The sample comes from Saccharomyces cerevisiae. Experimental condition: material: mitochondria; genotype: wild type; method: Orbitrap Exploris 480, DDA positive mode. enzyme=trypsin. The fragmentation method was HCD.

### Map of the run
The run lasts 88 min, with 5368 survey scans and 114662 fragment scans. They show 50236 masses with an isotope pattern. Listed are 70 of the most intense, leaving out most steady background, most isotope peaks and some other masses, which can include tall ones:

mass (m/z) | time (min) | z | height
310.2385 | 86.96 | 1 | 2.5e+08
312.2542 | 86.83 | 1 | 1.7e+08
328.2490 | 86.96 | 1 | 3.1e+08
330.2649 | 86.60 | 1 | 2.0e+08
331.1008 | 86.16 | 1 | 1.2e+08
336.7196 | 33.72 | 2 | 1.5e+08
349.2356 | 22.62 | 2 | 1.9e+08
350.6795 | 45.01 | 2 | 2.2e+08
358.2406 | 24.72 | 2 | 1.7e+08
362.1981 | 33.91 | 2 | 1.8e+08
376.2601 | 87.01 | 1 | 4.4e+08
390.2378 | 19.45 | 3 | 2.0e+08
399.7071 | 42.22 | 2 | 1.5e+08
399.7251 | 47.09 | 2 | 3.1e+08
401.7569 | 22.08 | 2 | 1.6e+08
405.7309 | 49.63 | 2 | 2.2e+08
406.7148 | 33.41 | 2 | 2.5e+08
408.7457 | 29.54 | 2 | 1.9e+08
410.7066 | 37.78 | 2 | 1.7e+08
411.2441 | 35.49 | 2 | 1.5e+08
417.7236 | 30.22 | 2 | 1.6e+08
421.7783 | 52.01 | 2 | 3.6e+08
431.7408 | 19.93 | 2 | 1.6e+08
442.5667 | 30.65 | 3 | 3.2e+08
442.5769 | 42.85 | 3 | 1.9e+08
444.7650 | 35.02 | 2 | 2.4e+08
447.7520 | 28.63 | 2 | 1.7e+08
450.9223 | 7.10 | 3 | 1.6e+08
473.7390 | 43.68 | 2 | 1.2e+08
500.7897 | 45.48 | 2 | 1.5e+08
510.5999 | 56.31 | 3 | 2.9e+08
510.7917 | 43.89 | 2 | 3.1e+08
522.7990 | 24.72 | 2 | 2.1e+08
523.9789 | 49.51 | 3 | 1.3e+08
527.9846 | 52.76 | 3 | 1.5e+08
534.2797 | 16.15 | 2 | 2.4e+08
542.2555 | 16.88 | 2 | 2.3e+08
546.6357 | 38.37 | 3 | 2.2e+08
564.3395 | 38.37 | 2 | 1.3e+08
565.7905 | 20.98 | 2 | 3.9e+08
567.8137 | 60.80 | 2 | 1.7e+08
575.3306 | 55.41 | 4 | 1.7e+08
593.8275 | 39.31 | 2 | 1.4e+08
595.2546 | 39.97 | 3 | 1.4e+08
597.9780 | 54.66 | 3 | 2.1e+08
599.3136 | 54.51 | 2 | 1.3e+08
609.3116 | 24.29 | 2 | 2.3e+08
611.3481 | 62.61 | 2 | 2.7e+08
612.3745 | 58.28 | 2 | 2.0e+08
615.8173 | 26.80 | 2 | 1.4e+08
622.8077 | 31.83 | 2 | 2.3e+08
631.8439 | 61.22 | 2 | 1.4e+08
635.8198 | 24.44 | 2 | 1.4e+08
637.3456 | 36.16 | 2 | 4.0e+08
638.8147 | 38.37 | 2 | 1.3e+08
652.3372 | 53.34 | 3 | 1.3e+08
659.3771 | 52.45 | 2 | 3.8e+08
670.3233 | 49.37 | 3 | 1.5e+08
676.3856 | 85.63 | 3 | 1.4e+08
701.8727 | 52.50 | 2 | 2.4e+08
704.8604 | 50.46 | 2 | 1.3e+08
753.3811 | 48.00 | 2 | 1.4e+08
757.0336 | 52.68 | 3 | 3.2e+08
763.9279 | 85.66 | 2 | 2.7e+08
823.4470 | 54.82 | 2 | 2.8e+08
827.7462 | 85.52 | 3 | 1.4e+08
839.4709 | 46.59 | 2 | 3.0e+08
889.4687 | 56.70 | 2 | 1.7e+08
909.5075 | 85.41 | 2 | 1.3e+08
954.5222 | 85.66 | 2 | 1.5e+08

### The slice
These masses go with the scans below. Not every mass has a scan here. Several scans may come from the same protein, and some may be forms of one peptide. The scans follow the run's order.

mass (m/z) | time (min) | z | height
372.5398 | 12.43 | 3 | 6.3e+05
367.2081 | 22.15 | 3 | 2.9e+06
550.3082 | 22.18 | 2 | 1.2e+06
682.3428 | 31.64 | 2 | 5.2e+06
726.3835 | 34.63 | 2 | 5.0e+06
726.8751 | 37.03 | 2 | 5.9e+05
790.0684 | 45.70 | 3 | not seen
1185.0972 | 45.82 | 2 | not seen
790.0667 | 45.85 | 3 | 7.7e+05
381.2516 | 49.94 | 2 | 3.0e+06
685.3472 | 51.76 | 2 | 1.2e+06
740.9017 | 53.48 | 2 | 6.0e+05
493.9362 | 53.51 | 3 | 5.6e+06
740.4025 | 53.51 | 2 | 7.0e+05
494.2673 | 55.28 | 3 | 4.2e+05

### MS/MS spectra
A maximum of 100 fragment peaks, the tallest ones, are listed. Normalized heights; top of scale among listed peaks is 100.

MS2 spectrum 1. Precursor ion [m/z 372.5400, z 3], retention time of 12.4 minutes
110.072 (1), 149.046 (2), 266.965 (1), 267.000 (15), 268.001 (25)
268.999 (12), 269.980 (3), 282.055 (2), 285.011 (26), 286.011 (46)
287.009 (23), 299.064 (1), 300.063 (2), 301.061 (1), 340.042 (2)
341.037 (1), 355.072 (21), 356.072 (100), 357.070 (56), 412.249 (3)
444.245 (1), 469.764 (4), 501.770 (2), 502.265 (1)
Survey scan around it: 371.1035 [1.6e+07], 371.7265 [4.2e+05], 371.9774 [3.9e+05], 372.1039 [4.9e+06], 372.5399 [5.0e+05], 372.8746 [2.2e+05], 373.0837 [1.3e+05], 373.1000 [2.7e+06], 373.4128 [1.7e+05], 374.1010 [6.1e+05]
Labelled peaks:
y8^2: 444.25
y9^2: 501.77
y8-CH4SO^2: 412.25
y9-CH4SO^2: 469.76
Call: LDAAIM[Oxidation]RPGR
Estimated probability: 60%
From: Mitochondrial chaperone BCS1 (BCS1, P32839), if the peptide is right

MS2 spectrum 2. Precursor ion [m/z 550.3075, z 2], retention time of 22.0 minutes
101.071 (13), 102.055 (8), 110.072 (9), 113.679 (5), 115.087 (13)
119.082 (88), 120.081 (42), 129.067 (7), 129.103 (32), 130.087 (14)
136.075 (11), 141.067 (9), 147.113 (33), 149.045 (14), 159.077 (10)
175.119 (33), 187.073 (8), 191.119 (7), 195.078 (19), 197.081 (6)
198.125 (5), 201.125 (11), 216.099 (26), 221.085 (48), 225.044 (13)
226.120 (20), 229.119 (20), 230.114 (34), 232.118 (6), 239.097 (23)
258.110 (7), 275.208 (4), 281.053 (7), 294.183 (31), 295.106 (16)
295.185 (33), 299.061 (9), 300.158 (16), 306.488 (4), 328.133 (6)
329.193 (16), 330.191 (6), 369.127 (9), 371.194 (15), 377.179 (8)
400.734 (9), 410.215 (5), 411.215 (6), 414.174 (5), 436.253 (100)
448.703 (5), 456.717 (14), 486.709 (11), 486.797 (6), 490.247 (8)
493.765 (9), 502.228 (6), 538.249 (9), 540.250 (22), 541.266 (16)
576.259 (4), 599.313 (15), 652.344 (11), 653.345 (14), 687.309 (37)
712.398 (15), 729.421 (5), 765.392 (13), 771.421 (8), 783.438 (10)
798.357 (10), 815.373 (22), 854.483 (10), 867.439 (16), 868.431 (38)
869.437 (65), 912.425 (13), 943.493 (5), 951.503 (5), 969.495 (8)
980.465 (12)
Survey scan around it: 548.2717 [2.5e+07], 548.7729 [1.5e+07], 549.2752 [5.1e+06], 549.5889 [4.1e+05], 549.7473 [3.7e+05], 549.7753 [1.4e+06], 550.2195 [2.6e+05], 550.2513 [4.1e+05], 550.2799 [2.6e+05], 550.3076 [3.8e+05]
Labelled peaks:
y1: 175.12
y3: 329.19
y6: 729.42
y7^2: 400.73
y8^2: 436.25
y9^2: 493.77
b2: 229.12
b3: 300.16
b4: 371.19
b7: 771.42
y5-NH3: 599.31
y6-NH3: 712.40
y7-NH3: 783.44
y9-NH3: 969.50
a2: 201.13
int DAA: 258.11
Call: LDAAIMRPGR
Estimated probability: 99%
From: Mitochondrial chaperone BCS1 (BCS1, P32839)
Apparently also in the isolation window: ADPQFYSDR/2 at m/z 549.75, with b2 187.07, y3 377.18, y5 687.31, y6 815.37, y7 912.43

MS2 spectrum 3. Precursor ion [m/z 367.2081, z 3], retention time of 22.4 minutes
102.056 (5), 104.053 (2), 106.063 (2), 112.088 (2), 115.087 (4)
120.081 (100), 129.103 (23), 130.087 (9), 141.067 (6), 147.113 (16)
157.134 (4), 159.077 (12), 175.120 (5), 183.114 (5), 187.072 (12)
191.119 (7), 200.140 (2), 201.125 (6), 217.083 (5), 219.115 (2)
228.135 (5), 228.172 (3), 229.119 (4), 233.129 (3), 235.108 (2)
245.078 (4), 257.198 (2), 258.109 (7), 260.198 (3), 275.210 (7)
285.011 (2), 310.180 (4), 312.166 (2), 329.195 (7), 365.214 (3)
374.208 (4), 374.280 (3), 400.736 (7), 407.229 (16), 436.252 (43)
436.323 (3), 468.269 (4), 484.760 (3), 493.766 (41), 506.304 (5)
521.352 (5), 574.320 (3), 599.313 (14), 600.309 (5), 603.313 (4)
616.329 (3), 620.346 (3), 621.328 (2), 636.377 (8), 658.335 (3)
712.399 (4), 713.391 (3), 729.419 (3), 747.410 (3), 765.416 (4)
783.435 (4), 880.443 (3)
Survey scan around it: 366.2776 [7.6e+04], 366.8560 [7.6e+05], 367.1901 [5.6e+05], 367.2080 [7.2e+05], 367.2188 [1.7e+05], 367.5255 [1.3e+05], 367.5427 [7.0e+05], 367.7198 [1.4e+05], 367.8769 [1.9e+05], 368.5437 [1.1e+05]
Same neutral mass as scan 2, at another charge and at about the same time. Shared peaks include scan 2's b2, y1, y3, y6, y7^2, y8^2 and y9^2.
Labelled peaks:
y1: 175.12
y3: 329.20
y6: 729.42
y6^2: 365.21
y7^2: 400.74
y8^2: 436.25
y9^2: 493.77
b2: 229.12
y3-NH3: 312.17
y4-NH3: 468.27
y5-NH3: 599.31
y6-NH3: 712.40
y7-NH3: 783.44
y9-H2O^2: 484.76
a2: 201.13
int DAA: 258.11
imm. M: 104.05
imm. R-NH3: 112.09
Call: LDAAIMRPGR
Estimated probability: 99%
From: Mitochondrial chaperone BCS1 (BCS1, P32839)

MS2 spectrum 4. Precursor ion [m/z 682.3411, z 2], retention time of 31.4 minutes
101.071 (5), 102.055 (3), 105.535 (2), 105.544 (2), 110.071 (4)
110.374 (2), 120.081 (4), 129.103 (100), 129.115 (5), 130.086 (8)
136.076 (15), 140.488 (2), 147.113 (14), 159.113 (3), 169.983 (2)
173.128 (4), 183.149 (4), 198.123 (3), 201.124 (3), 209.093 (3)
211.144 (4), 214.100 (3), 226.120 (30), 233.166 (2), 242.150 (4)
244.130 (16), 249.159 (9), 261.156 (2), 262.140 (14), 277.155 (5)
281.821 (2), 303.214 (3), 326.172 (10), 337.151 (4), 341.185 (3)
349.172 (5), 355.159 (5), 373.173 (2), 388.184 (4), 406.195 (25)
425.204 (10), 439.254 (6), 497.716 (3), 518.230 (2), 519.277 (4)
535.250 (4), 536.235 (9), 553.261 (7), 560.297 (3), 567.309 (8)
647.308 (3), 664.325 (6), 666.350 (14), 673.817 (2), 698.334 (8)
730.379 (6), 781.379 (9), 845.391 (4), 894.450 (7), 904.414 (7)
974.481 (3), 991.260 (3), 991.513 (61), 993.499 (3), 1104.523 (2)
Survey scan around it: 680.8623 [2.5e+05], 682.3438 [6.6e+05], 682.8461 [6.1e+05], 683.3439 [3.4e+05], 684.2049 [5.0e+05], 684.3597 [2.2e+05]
Labelled peaks:
y1: 147.11
y2: 262.14
y3: 425.20
y4: 553.26
y5: 666.35
y6: 781.38
y7: 894.45
y8: 991.51
y9^2: 560.30
b3: 373.17
b6: 698.33
y1-H2O: 129.10
y1-NH3: 130.09
y2-H2O: 244.13
y4-H2O: 535.25
y4-NH3: 536.24
y8-NH3: 974.48
b3-H2O: 355.16
a1: 102.06
prec-NH3^2: 673.82
int PI-CO: 183.15
int PI: 211.14
int IQ: 242.15
int PID: 326.17
int DKP: 341.19
int PIDI: 439.25
int PIDIQY: 730.38
imm. Q: 101.07
imm. Y: 136.08
Call: [Acetyl]-SDKPIDIQYDK
Estimated probability: 99%
From: Mitochondrial chaperone BCS1 (BCS1, P32839)

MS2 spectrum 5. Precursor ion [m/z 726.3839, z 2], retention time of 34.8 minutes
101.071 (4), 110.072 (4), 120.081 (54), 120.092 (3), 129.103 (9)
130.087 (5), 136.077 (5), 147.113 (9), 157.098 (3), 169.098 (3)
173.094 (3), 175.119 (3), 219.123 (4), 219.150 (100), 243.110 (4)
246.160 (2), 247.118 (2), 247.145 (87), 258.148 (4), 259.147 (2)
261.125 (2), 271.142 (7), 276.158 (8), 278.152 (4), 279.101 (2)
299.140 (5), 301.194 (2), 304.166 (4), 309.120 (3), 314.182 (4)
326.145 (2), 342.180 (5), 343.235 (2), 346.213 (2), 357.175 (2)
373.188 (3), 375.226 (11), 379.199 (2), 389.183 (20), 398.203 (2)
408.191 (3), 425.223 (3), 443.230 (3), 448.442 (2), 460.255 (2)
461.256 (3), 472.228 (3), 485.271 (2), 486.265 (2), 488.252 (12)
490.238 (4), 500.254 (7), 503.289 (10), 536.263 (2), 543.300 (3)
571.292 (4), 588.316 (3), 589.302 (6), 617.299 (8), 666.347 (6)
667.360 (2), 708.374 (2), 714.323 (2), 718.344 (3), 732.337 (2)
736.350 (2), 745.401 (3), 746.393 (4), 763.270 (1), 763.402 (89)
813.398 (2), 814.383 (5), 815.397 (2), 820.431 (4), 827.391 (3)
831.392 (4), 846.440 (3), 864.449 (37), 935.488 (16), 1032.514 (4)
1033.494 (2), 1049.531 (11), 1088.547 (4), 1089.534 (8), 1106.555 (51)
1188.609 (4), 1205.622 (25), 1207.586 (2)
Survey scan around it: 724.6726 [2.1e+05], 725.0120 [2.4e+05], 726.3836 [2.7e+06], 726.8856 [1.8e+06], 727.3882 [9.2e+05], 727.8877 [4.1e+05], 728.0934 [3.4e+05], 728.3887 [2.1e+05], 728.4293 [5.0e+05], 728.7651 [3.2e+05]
Labelled peaks:
y1: 147.11
y2: 276.16
y3: 375.23
y4: 503.29
y5: 666.35
y6: 763.40
y7: 864.45
y8: 935.49
y9: 1049.53
y10: 1106.56
y11: 1205.62
b2: 247.15
b3: 346.21
b6: 588.32
y1-H2O: 129.10
y1-NH3: 130.09
y2-H2O: 258.15
y4-H2O: 485.27
y7-H2O: 846.44
y9-NH3: 1032.51
y10-H2O: 1088.55
y10-NH3: 1089.53
b5-NH3: 500.25
b6-NH3: 571.29
a2: 219.15
int VG: 157.10
int AT: 173.09
int GNA: 243.11
int PY: 261.13
int VGN: 271.14
int FVG: 304.17
int VGNA: 342.18
int PYQ: 389.18
int PYQV: 488.25
int PYQVE: 617.30
imm. Q: 101.07
imm. F: 120.08
imm. Y: 136.08
Call: VFVGNATPYQVEK
Estimated probability: 99%
From: Mitochondrial chaperone BCS1 (BCS1, P32839)

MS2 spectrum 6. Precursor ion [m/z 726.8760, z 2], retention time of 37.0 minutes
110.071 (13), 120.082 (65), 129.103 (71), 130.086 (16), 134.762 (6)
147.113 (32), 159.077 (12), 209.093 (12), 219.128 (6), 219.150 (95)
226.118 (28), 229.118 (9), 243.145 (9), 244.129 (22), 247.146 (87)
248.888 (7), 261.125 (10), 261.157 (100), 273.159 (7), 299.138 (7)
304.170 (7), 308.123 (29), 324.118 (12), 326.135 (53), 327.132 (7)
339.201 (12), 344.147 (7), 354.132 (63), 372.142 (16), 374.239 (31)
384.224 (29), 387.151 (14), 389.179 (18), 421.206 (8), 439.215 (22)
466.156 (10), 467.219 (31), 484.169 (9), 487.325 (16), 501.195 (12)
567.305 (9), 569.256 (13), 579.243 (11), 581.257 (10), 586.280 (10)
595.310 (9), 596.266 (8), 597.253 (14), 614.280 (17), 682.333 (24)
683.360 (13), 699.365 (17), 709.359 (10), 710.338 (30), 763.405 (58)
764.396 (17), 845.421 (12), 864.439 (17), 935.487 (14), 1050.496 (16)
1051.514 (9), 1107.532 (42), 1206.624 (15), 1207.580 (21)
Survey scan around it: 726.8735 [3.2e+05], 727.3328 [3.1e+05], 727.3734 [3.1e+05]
Compared with scan 5, the neutral mass is about 0.98 Da heavier. The peaks in common include that scan's b2, y1, y6, y7 and y8. Moved by the same mass: scan 5's y9 to 1050.50, y10 to 1107.53, y11 to 1206.62.
Labelled peaks:
y1: 147.11
y6: 763.41
y7: 864.44
y8: 935.49
y9: 1050.50
y10: 1107.53
y11: 1206.62
b2: 247.15
y1-H2O: 129.10
y1-NH3: 130.09
a2: 219.15
imm. F: 120.08
Call: VFVGN[Deamidated]ATPYQVEK
Estimated probability: 99%
From: Mitochondrial chaperone BCS1 (BCS1, P32839)

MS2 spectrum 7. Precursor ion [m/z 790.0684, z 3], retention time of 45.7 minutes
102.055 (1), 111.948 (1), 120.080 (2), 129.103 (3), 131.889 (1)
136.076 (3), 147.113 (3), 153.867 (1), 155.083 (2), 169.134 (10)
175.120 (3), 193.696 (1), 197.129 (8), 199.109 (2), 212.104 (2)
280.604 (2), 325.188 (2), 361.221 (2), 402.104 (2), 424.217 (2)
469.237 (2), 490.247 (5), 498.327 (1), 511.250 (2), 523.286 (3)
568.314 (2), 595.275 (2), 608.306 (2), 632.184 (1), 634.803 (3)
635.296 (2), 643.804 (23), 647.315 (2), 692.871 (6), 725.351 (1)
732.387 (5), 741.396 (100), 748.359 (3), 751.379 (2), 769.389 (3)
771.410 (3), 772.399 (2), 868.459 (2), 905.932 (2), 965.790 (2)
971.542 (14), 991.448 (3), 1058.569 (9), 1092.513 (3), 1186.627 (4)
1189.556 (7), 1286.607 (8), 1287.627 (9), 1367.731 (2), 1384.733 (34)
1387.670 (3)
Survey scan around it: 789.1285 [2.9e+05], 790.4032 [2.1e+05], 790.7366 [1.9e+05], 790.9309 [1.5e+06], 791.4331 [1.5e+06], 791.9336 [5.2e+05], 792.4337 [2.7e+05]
Labelled peaks:
y1: 175.12
y3: 361.22
y6: 647.32
y7: 748.36
y9: 991.45
y10: 1092.51
y11: 1189.56
y11^2: 595.28
y12: 1286.61
y12^2: 643.80
y13: 1387.67
b8: 769.39
b9: 868.46
y12-H2O^2: 634.80
y12-NH3^2: 635.30
b6-NH3: 608.31
b8-H2O: 751.38
a8: 741.40
int PNL: 325.19
int PNLSGV: 568.31
imm. E: 102.06
Call: QATPNLSGVITPPTNETGNDSVR
Estimated probability: 99%
From: Mitochondrial chaperone BCS1 (BCS1, P32839)
Apparently also in the isolation window: VPPTQSPALSIPMSR/2 at m/z 790.93, with b2 197.13, y4 490.25, y9 971.54, y10 1058.57, y11 1186.63, y13 1384.73

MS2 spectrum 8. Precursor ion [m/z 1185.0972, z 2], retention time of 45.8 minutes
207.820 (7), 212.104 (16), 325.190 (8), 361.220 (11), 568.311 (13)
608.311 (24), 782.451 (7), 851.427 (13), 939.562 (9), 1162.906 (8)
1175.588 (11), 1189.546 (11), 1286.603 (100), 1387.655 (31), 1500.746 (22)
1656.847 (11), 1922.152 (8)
Labelled peaks:
y3: 361.22
y11: 1189.55
y12: 1286.60
y13: 1387.66
y14: 1500.75
y16: 1656.85
b6-NH3: 608.31
b9-NH3: 851.43
prec-H2O^2: 1175.59
int PN: 212.10
int PNL: 325.19
int PNLSGV: 568.31
Call: QATPNLSGVITPPTNETGNDSVR isolated at M+1
Estimated probability: 90%
From: Mitochondrial chaperone BCS1 (BCS1, P32839)

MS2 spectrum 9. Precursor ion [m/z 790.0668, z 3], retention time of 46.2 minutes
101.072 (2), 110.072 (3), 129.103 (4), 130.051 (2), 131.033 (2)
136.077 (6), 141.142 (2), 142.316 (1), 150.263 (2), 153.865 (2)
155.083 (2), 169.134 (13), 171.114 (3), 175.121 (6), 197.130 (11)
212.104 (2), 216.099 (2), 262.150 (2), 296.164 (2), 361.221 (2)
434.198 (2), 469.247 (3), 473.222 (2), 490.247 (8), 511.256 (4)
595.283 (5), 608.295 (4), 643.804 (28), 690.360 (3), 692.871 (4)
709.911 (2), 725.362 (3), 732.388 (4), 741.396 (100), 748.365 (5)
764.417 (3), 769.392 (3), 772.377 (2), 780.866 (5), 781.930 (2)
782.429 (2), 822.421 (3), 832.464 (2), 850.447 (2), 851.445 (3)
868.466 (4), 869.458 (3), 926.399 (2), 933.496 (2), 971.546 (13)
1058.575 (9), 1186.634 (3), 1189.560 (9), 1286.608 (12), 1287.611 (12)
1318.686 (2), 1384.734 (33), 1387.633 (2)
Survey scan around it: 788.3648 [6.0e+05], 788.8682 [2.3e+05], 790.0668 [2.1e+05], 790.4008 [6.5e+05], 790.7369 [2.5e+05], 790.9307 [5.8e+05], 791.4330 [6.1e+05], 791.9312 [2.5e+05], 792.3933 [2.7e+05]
Same precursor as scan 7 and at about the same time. Shared peaks include that scan's b9, y1, y3, y7, y11, y11^2, y12 and y12^2.
Labelled peaks:
y1: 175.12
y3: 361.22
y7: 748.37
y11: 1189.56
y11^2: 595.28
y12: 1286.61
y12^2: 643.80
y13: 1387.63
b8: 769.39
b9: 868.47
b9-H2O: 850.45
b9-NH3: 851.45
a1: 101.07
a8: 741.40
int TPP: 296.16
int PNLSG: 469.25
y12 M+1: 1287.61
Call: QATPNLSGVITPPTNETGNDSVR
Estimated probability: 90%
From: Mitochondrial chaperone BCS1 (BCS1, P32839)
Apparently also in the isolation window: VPPTQSPALSIPMSR/2 at m/z 790.93, with b2 197.13, y4 490.25, y9 971.55, y10 1058.58, y11 1186.63, y13 1384.73

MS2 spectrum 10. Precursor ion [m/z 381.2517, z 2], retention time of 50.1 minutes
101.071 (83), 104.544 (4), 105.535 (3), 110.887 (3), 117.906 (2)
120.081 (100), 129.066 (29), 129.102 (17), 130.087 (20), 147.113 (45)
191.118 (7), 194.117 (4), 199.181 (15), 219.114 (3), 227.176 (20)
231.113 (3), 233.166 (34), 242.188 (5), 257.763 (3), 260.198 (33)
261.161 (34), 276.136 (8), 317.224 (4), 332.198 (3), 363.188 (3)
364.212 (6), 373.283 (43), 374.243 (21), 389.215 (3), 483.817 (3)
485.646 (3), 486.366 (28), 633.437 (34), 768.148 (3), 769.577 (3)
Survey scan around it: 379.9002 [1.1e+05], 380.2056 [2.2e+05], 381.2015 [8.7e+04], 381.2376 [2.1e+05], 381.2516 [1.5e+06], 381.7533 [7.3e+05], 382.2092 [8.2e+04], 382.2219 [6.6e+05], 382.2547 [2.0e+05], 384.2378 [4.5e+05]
Labelled peaks:
y1: 147.11
y2: 260.20
y3: 373.28
y4: 486.37
y5: 633.44
y5^2: 317.22
b2: 129.07
b3: 276.14
y1-H2O: 129.10
y1-NH3: 130.09
y2-H2O: 242.19
a2: 101.07
int AF-CO: 191.12
int IL-CO: 199.18
int AF: 219.11
int IL: 227.18
int FI-CO: 233.17
int FI: 261.16
int AFI: 332.20
int FIL: 374.24
imm. F: 120.08
Call: GAFILIK
Estimated probability: 99%
From: Mitochondrial chaperone BCS1 (BCS1, P32839)

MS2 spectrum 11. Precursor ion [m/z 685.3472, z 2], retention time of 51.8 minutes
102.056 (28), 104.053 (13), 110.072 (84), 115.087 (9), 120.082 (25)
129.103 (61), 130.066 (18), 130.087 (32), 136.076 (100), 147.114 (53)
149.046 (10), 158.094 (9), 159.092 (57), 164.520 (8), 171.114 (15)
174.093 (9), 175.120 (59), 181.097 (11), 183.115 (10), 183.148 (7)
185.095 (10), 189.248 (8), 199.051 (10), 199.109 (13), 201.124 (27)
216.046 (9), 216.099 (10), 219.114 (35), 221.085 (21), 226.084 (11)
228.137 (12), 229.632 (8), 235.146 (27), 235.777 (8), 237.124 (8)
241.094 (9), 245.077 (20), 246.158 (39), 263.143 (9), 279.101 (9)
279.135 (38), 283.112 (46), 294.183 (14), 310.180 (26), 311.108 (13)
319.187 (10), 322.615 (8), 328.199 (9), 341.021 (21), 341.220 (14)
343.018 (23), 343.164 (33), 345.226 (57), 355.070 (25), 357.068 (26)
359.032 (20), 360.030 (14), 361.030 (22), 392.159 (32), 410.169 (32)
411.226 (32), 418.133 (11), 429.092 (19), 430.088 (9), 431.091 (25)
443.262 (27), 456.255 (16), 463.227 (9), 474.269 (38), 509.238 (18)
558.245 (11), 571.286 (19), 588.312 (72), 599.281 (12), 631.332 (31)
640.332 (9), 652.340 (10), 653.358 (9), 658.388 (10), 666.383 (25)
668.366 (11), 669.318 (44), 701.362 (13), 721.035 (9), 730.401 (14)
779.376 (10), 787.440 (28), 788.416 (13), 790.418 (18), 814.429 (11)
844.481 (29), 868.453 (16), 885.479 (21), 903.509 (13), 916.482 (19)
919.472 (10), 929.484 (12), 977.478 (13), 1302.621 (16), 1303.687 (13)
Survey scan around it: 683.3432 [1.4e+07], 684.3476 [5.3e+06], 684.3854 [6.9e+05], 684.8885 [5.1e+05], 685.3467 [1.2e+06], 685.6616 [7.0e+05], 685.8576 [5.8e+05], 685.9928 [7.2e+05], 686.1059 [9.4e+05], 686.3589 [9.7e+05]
Labelled peaks: no ion series assigned
Call: no confident match

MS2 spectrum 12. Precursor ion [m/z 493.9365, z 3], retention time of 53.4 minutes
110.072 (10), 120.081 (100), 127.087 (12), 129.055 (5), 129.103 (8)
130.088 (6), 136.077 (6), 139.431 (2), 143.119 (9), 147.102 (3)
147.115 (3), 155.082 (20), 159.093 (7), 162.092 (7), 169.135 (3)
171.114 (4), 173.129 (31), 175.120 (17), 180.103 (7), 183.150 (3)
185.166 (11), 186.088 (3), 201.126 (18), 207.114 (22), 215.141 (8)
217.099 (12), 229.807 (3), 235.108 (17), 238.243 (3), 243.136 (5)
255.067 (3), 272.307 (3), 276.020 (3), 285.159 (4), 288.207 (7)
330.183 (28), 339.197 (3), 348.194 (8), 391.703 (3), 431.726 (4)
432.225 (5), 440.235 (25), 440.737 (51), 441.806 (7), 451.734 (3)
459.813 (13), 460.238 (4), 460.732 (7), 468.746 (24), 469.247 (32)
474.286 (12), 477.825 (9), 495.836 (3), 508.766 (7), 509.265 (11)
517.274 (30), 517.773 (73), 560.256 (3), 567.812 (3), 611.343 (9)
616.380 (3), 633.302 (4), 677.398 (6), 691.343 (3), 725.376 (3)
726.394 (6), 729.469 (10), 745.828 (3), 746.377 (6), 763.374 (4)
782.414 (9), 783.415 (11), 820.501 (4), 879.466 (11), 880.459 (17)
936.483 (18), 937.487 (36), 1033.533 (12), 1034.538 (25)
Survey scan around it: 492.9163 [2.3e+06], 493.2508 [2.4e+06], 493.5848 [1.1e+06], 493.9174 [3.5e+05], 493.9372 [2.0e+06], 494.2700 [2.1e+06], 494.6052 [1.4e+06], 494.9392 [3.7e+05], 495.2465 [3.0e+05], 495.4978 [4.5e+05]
Labelled peaks:
y1: 175.12
y2: 288.21
y3: 474.29
y4: 611.34
y5: 725.38
y6: 782.41
y6^2: 391.70
y7: 879.47
y7^2: 440.24
y8: 936.48
y8^2: 468.75
y9: 1033.53
y9^2: 517.27
b2: 235.11
b3: 348.19
y7-NH3^2: 431.73
y8-NH3^2: 460.24
y9-NH3^2: 508.77
b2-H2O: 217.10
b3-H2O: 330.18
a2: 207.11
int PG-CO: 127.09
int PG: 155.08
int SL-CO: 173.13
int SL: 201.13
int PGPGNH: 560.26
imm. H: 110.07
imm. F: 120.08
imm. W: 159.09
Call: FSLVPGPGNHWIR
Estimated probability: 99%
From: Mitochondrial chaperone BCS1 (BCS1, P32839)

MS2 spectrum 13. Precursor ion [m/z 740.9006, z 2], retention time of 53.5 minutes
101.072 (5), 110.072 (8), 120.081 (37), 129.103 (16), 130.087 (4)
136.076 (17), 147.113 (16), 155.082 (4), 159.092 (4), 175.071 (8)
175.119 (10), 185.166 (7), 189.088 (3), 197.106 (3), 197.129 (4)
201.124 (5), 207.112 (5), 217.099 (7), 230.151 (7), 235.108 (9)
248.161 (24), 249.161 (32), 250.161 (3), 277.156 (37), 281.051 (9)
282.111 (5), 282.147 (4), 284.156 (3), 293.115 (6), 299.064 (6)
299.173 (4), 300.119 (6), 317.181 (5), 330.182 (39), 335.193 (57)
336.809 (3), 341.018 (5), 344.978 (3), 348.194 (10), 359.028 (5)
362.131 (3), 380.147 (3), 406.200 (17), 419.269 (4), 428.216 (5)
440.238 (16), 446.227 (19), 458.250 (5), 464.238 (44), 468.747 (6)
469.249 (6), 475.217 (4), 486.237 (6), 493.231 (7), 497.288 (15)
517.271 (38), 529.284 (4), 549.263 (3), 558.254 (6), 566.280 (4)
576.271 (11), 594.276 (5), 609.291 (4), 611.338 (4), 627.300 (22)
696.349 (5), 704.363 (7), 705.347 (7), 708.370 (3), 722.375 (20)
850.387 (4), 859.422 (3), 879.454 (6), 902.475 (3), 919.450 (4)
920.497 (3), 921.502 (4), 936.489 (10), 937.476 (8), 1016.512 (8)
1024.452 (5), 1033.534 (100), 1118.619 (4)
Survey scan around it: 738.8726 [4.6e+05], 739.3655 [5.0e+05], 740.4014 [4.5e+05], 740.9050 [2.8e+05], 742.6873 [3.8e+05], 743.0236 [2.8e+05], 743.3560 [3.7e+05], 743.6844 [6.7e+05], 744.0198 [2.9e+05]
Labelled peaks:
y1: 175.12
y4: 611.34
y7: 879.45
y7^2: 440.24
y8: 936.49
y8^2: 468.75
y9: 1033.53
y9^2: 517.27
b2: 235.11
b3: 348.19
y5-NH3: 708.37
y8-NH3: 919.45
y9-NH3: 1016.51
b2-H2O: 217.10
b3-H2O: 330.18
a2: 207.11
int PGNHWI: 705.35
imm. H: 110.07
imm. F: 120.08
imm. W: 159.09
y8^2 M+1: 469.25
Call: FSLVPGPGNHWIR isolated at M+1
Estimated probability: 99%
From: Mitochondrial chaperone BCS1 (BCS1, P32839)

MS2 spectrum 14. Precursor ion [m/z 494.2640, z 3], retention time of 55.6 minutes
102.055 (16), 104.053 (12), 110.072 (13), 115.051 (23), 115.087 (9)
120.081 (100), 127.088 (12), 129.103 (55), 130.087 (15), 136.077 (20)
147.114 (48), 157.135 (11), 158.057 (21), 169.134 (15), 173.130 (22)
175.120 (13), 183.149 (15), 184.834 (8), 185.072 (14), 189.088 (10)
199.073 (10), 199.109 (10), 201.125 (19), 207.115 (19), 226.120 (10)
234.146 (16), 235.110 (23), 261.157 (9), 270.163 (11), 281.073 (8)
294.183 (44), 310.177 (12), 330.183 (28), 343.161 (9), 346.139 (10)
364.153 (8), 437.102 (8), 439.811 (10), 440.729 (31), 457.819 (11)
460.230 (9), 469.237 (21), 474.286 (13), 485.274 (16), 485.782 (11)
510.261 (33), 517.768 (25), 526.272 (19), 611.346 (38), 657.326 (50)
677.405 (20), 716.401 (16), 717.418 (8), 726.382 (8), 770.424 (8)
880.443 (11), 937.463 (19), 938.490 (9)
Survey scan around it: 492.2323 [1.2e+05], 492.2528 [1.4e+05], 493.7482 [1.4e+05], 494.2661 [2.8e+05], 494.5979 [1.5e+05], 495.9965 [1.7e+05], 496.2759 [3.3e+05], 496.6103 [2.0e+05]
Compared with scan 12, the neutral mass is about 0.98 Da heavier. Recurring here: scan 12's b2, y1, y3 and y4. Moved by the same mass, divided by the ion's charge: scan 12's y7 to 880.44, y7^2 to 440.73, y8 to 937.46, y8^2 to 469.24, y9^2 to 517.77.
Labelled peaks:
y1: 175.12
y3: 474.29
y4: 611.35
y5: 726.38
y7: 880.44
y7^2: 440.73
y8: 937.46
y8^2: 469.24
y9^2: 517.77
b2: 235.11
b3-H2O: 330.18
a2: 207.12
imm. H: 110.07
imm. F: 120.08
Call: FSLVPGPGN[Deamidated]HWIR
Estimated probability: 98%
From: Mitochondrial chaperone BCS1 (BCS1, P32839)

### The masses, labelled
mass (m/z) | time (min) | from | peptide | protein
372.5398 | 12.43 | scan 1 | LDAAIM[Oxidation]RPGR (uncertain) | BCS1, if the peptide is right
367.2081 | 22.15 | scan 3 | LDAAIMRPGR | BCS1
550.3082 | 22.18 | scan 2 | LDAAIMRPGR | BCS1
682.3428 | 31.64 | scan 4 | [Acetyl]-SDKPIDIQYDK | BCS1
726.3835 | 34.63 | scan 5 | VFVGNATPYQVEK | BCS1
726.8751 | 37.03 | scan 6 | VFVGN[Deamidated]ATPYQVEK | BCS1
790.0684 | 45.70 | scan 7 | QATPNLSGVITPPTNETGNDSVR | BCS1
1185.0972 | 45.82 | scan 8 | QATPNLSGVITPPTNETGNDSVR isolated at M+1 | BCS1
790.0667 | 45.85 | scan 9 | QATPNLSGVITPPTNETGNDSVR | BCS1
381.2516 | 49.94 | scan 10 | GAFILIK | BCS1
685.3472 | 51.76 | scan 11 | unknown | -
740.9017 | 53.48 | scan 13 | FSLVPGPGNHWIR isolated at M+1 | BCS1
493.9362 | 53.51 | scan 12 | FSLVPGPGNHWIR | BCS1
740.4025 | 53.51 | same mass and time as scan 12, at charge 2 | FSLVPGPGNHWIR | BCS1
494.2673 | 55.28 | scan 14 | FSLVPGPGN[Deamidated]HWIR | BCS1

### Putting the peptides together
- Scans 2, 3, 4, 5, 6, 7, 8, 9, 10, 12, 13 and 14: 6 peptides of Mitochondrial chaperone BCS1 (BCS1, P32839). These scans cover residues 2-35, 132-144, 147-153, 370-379 and 384-396 of its 456 residues. Scan 1 may belong here too.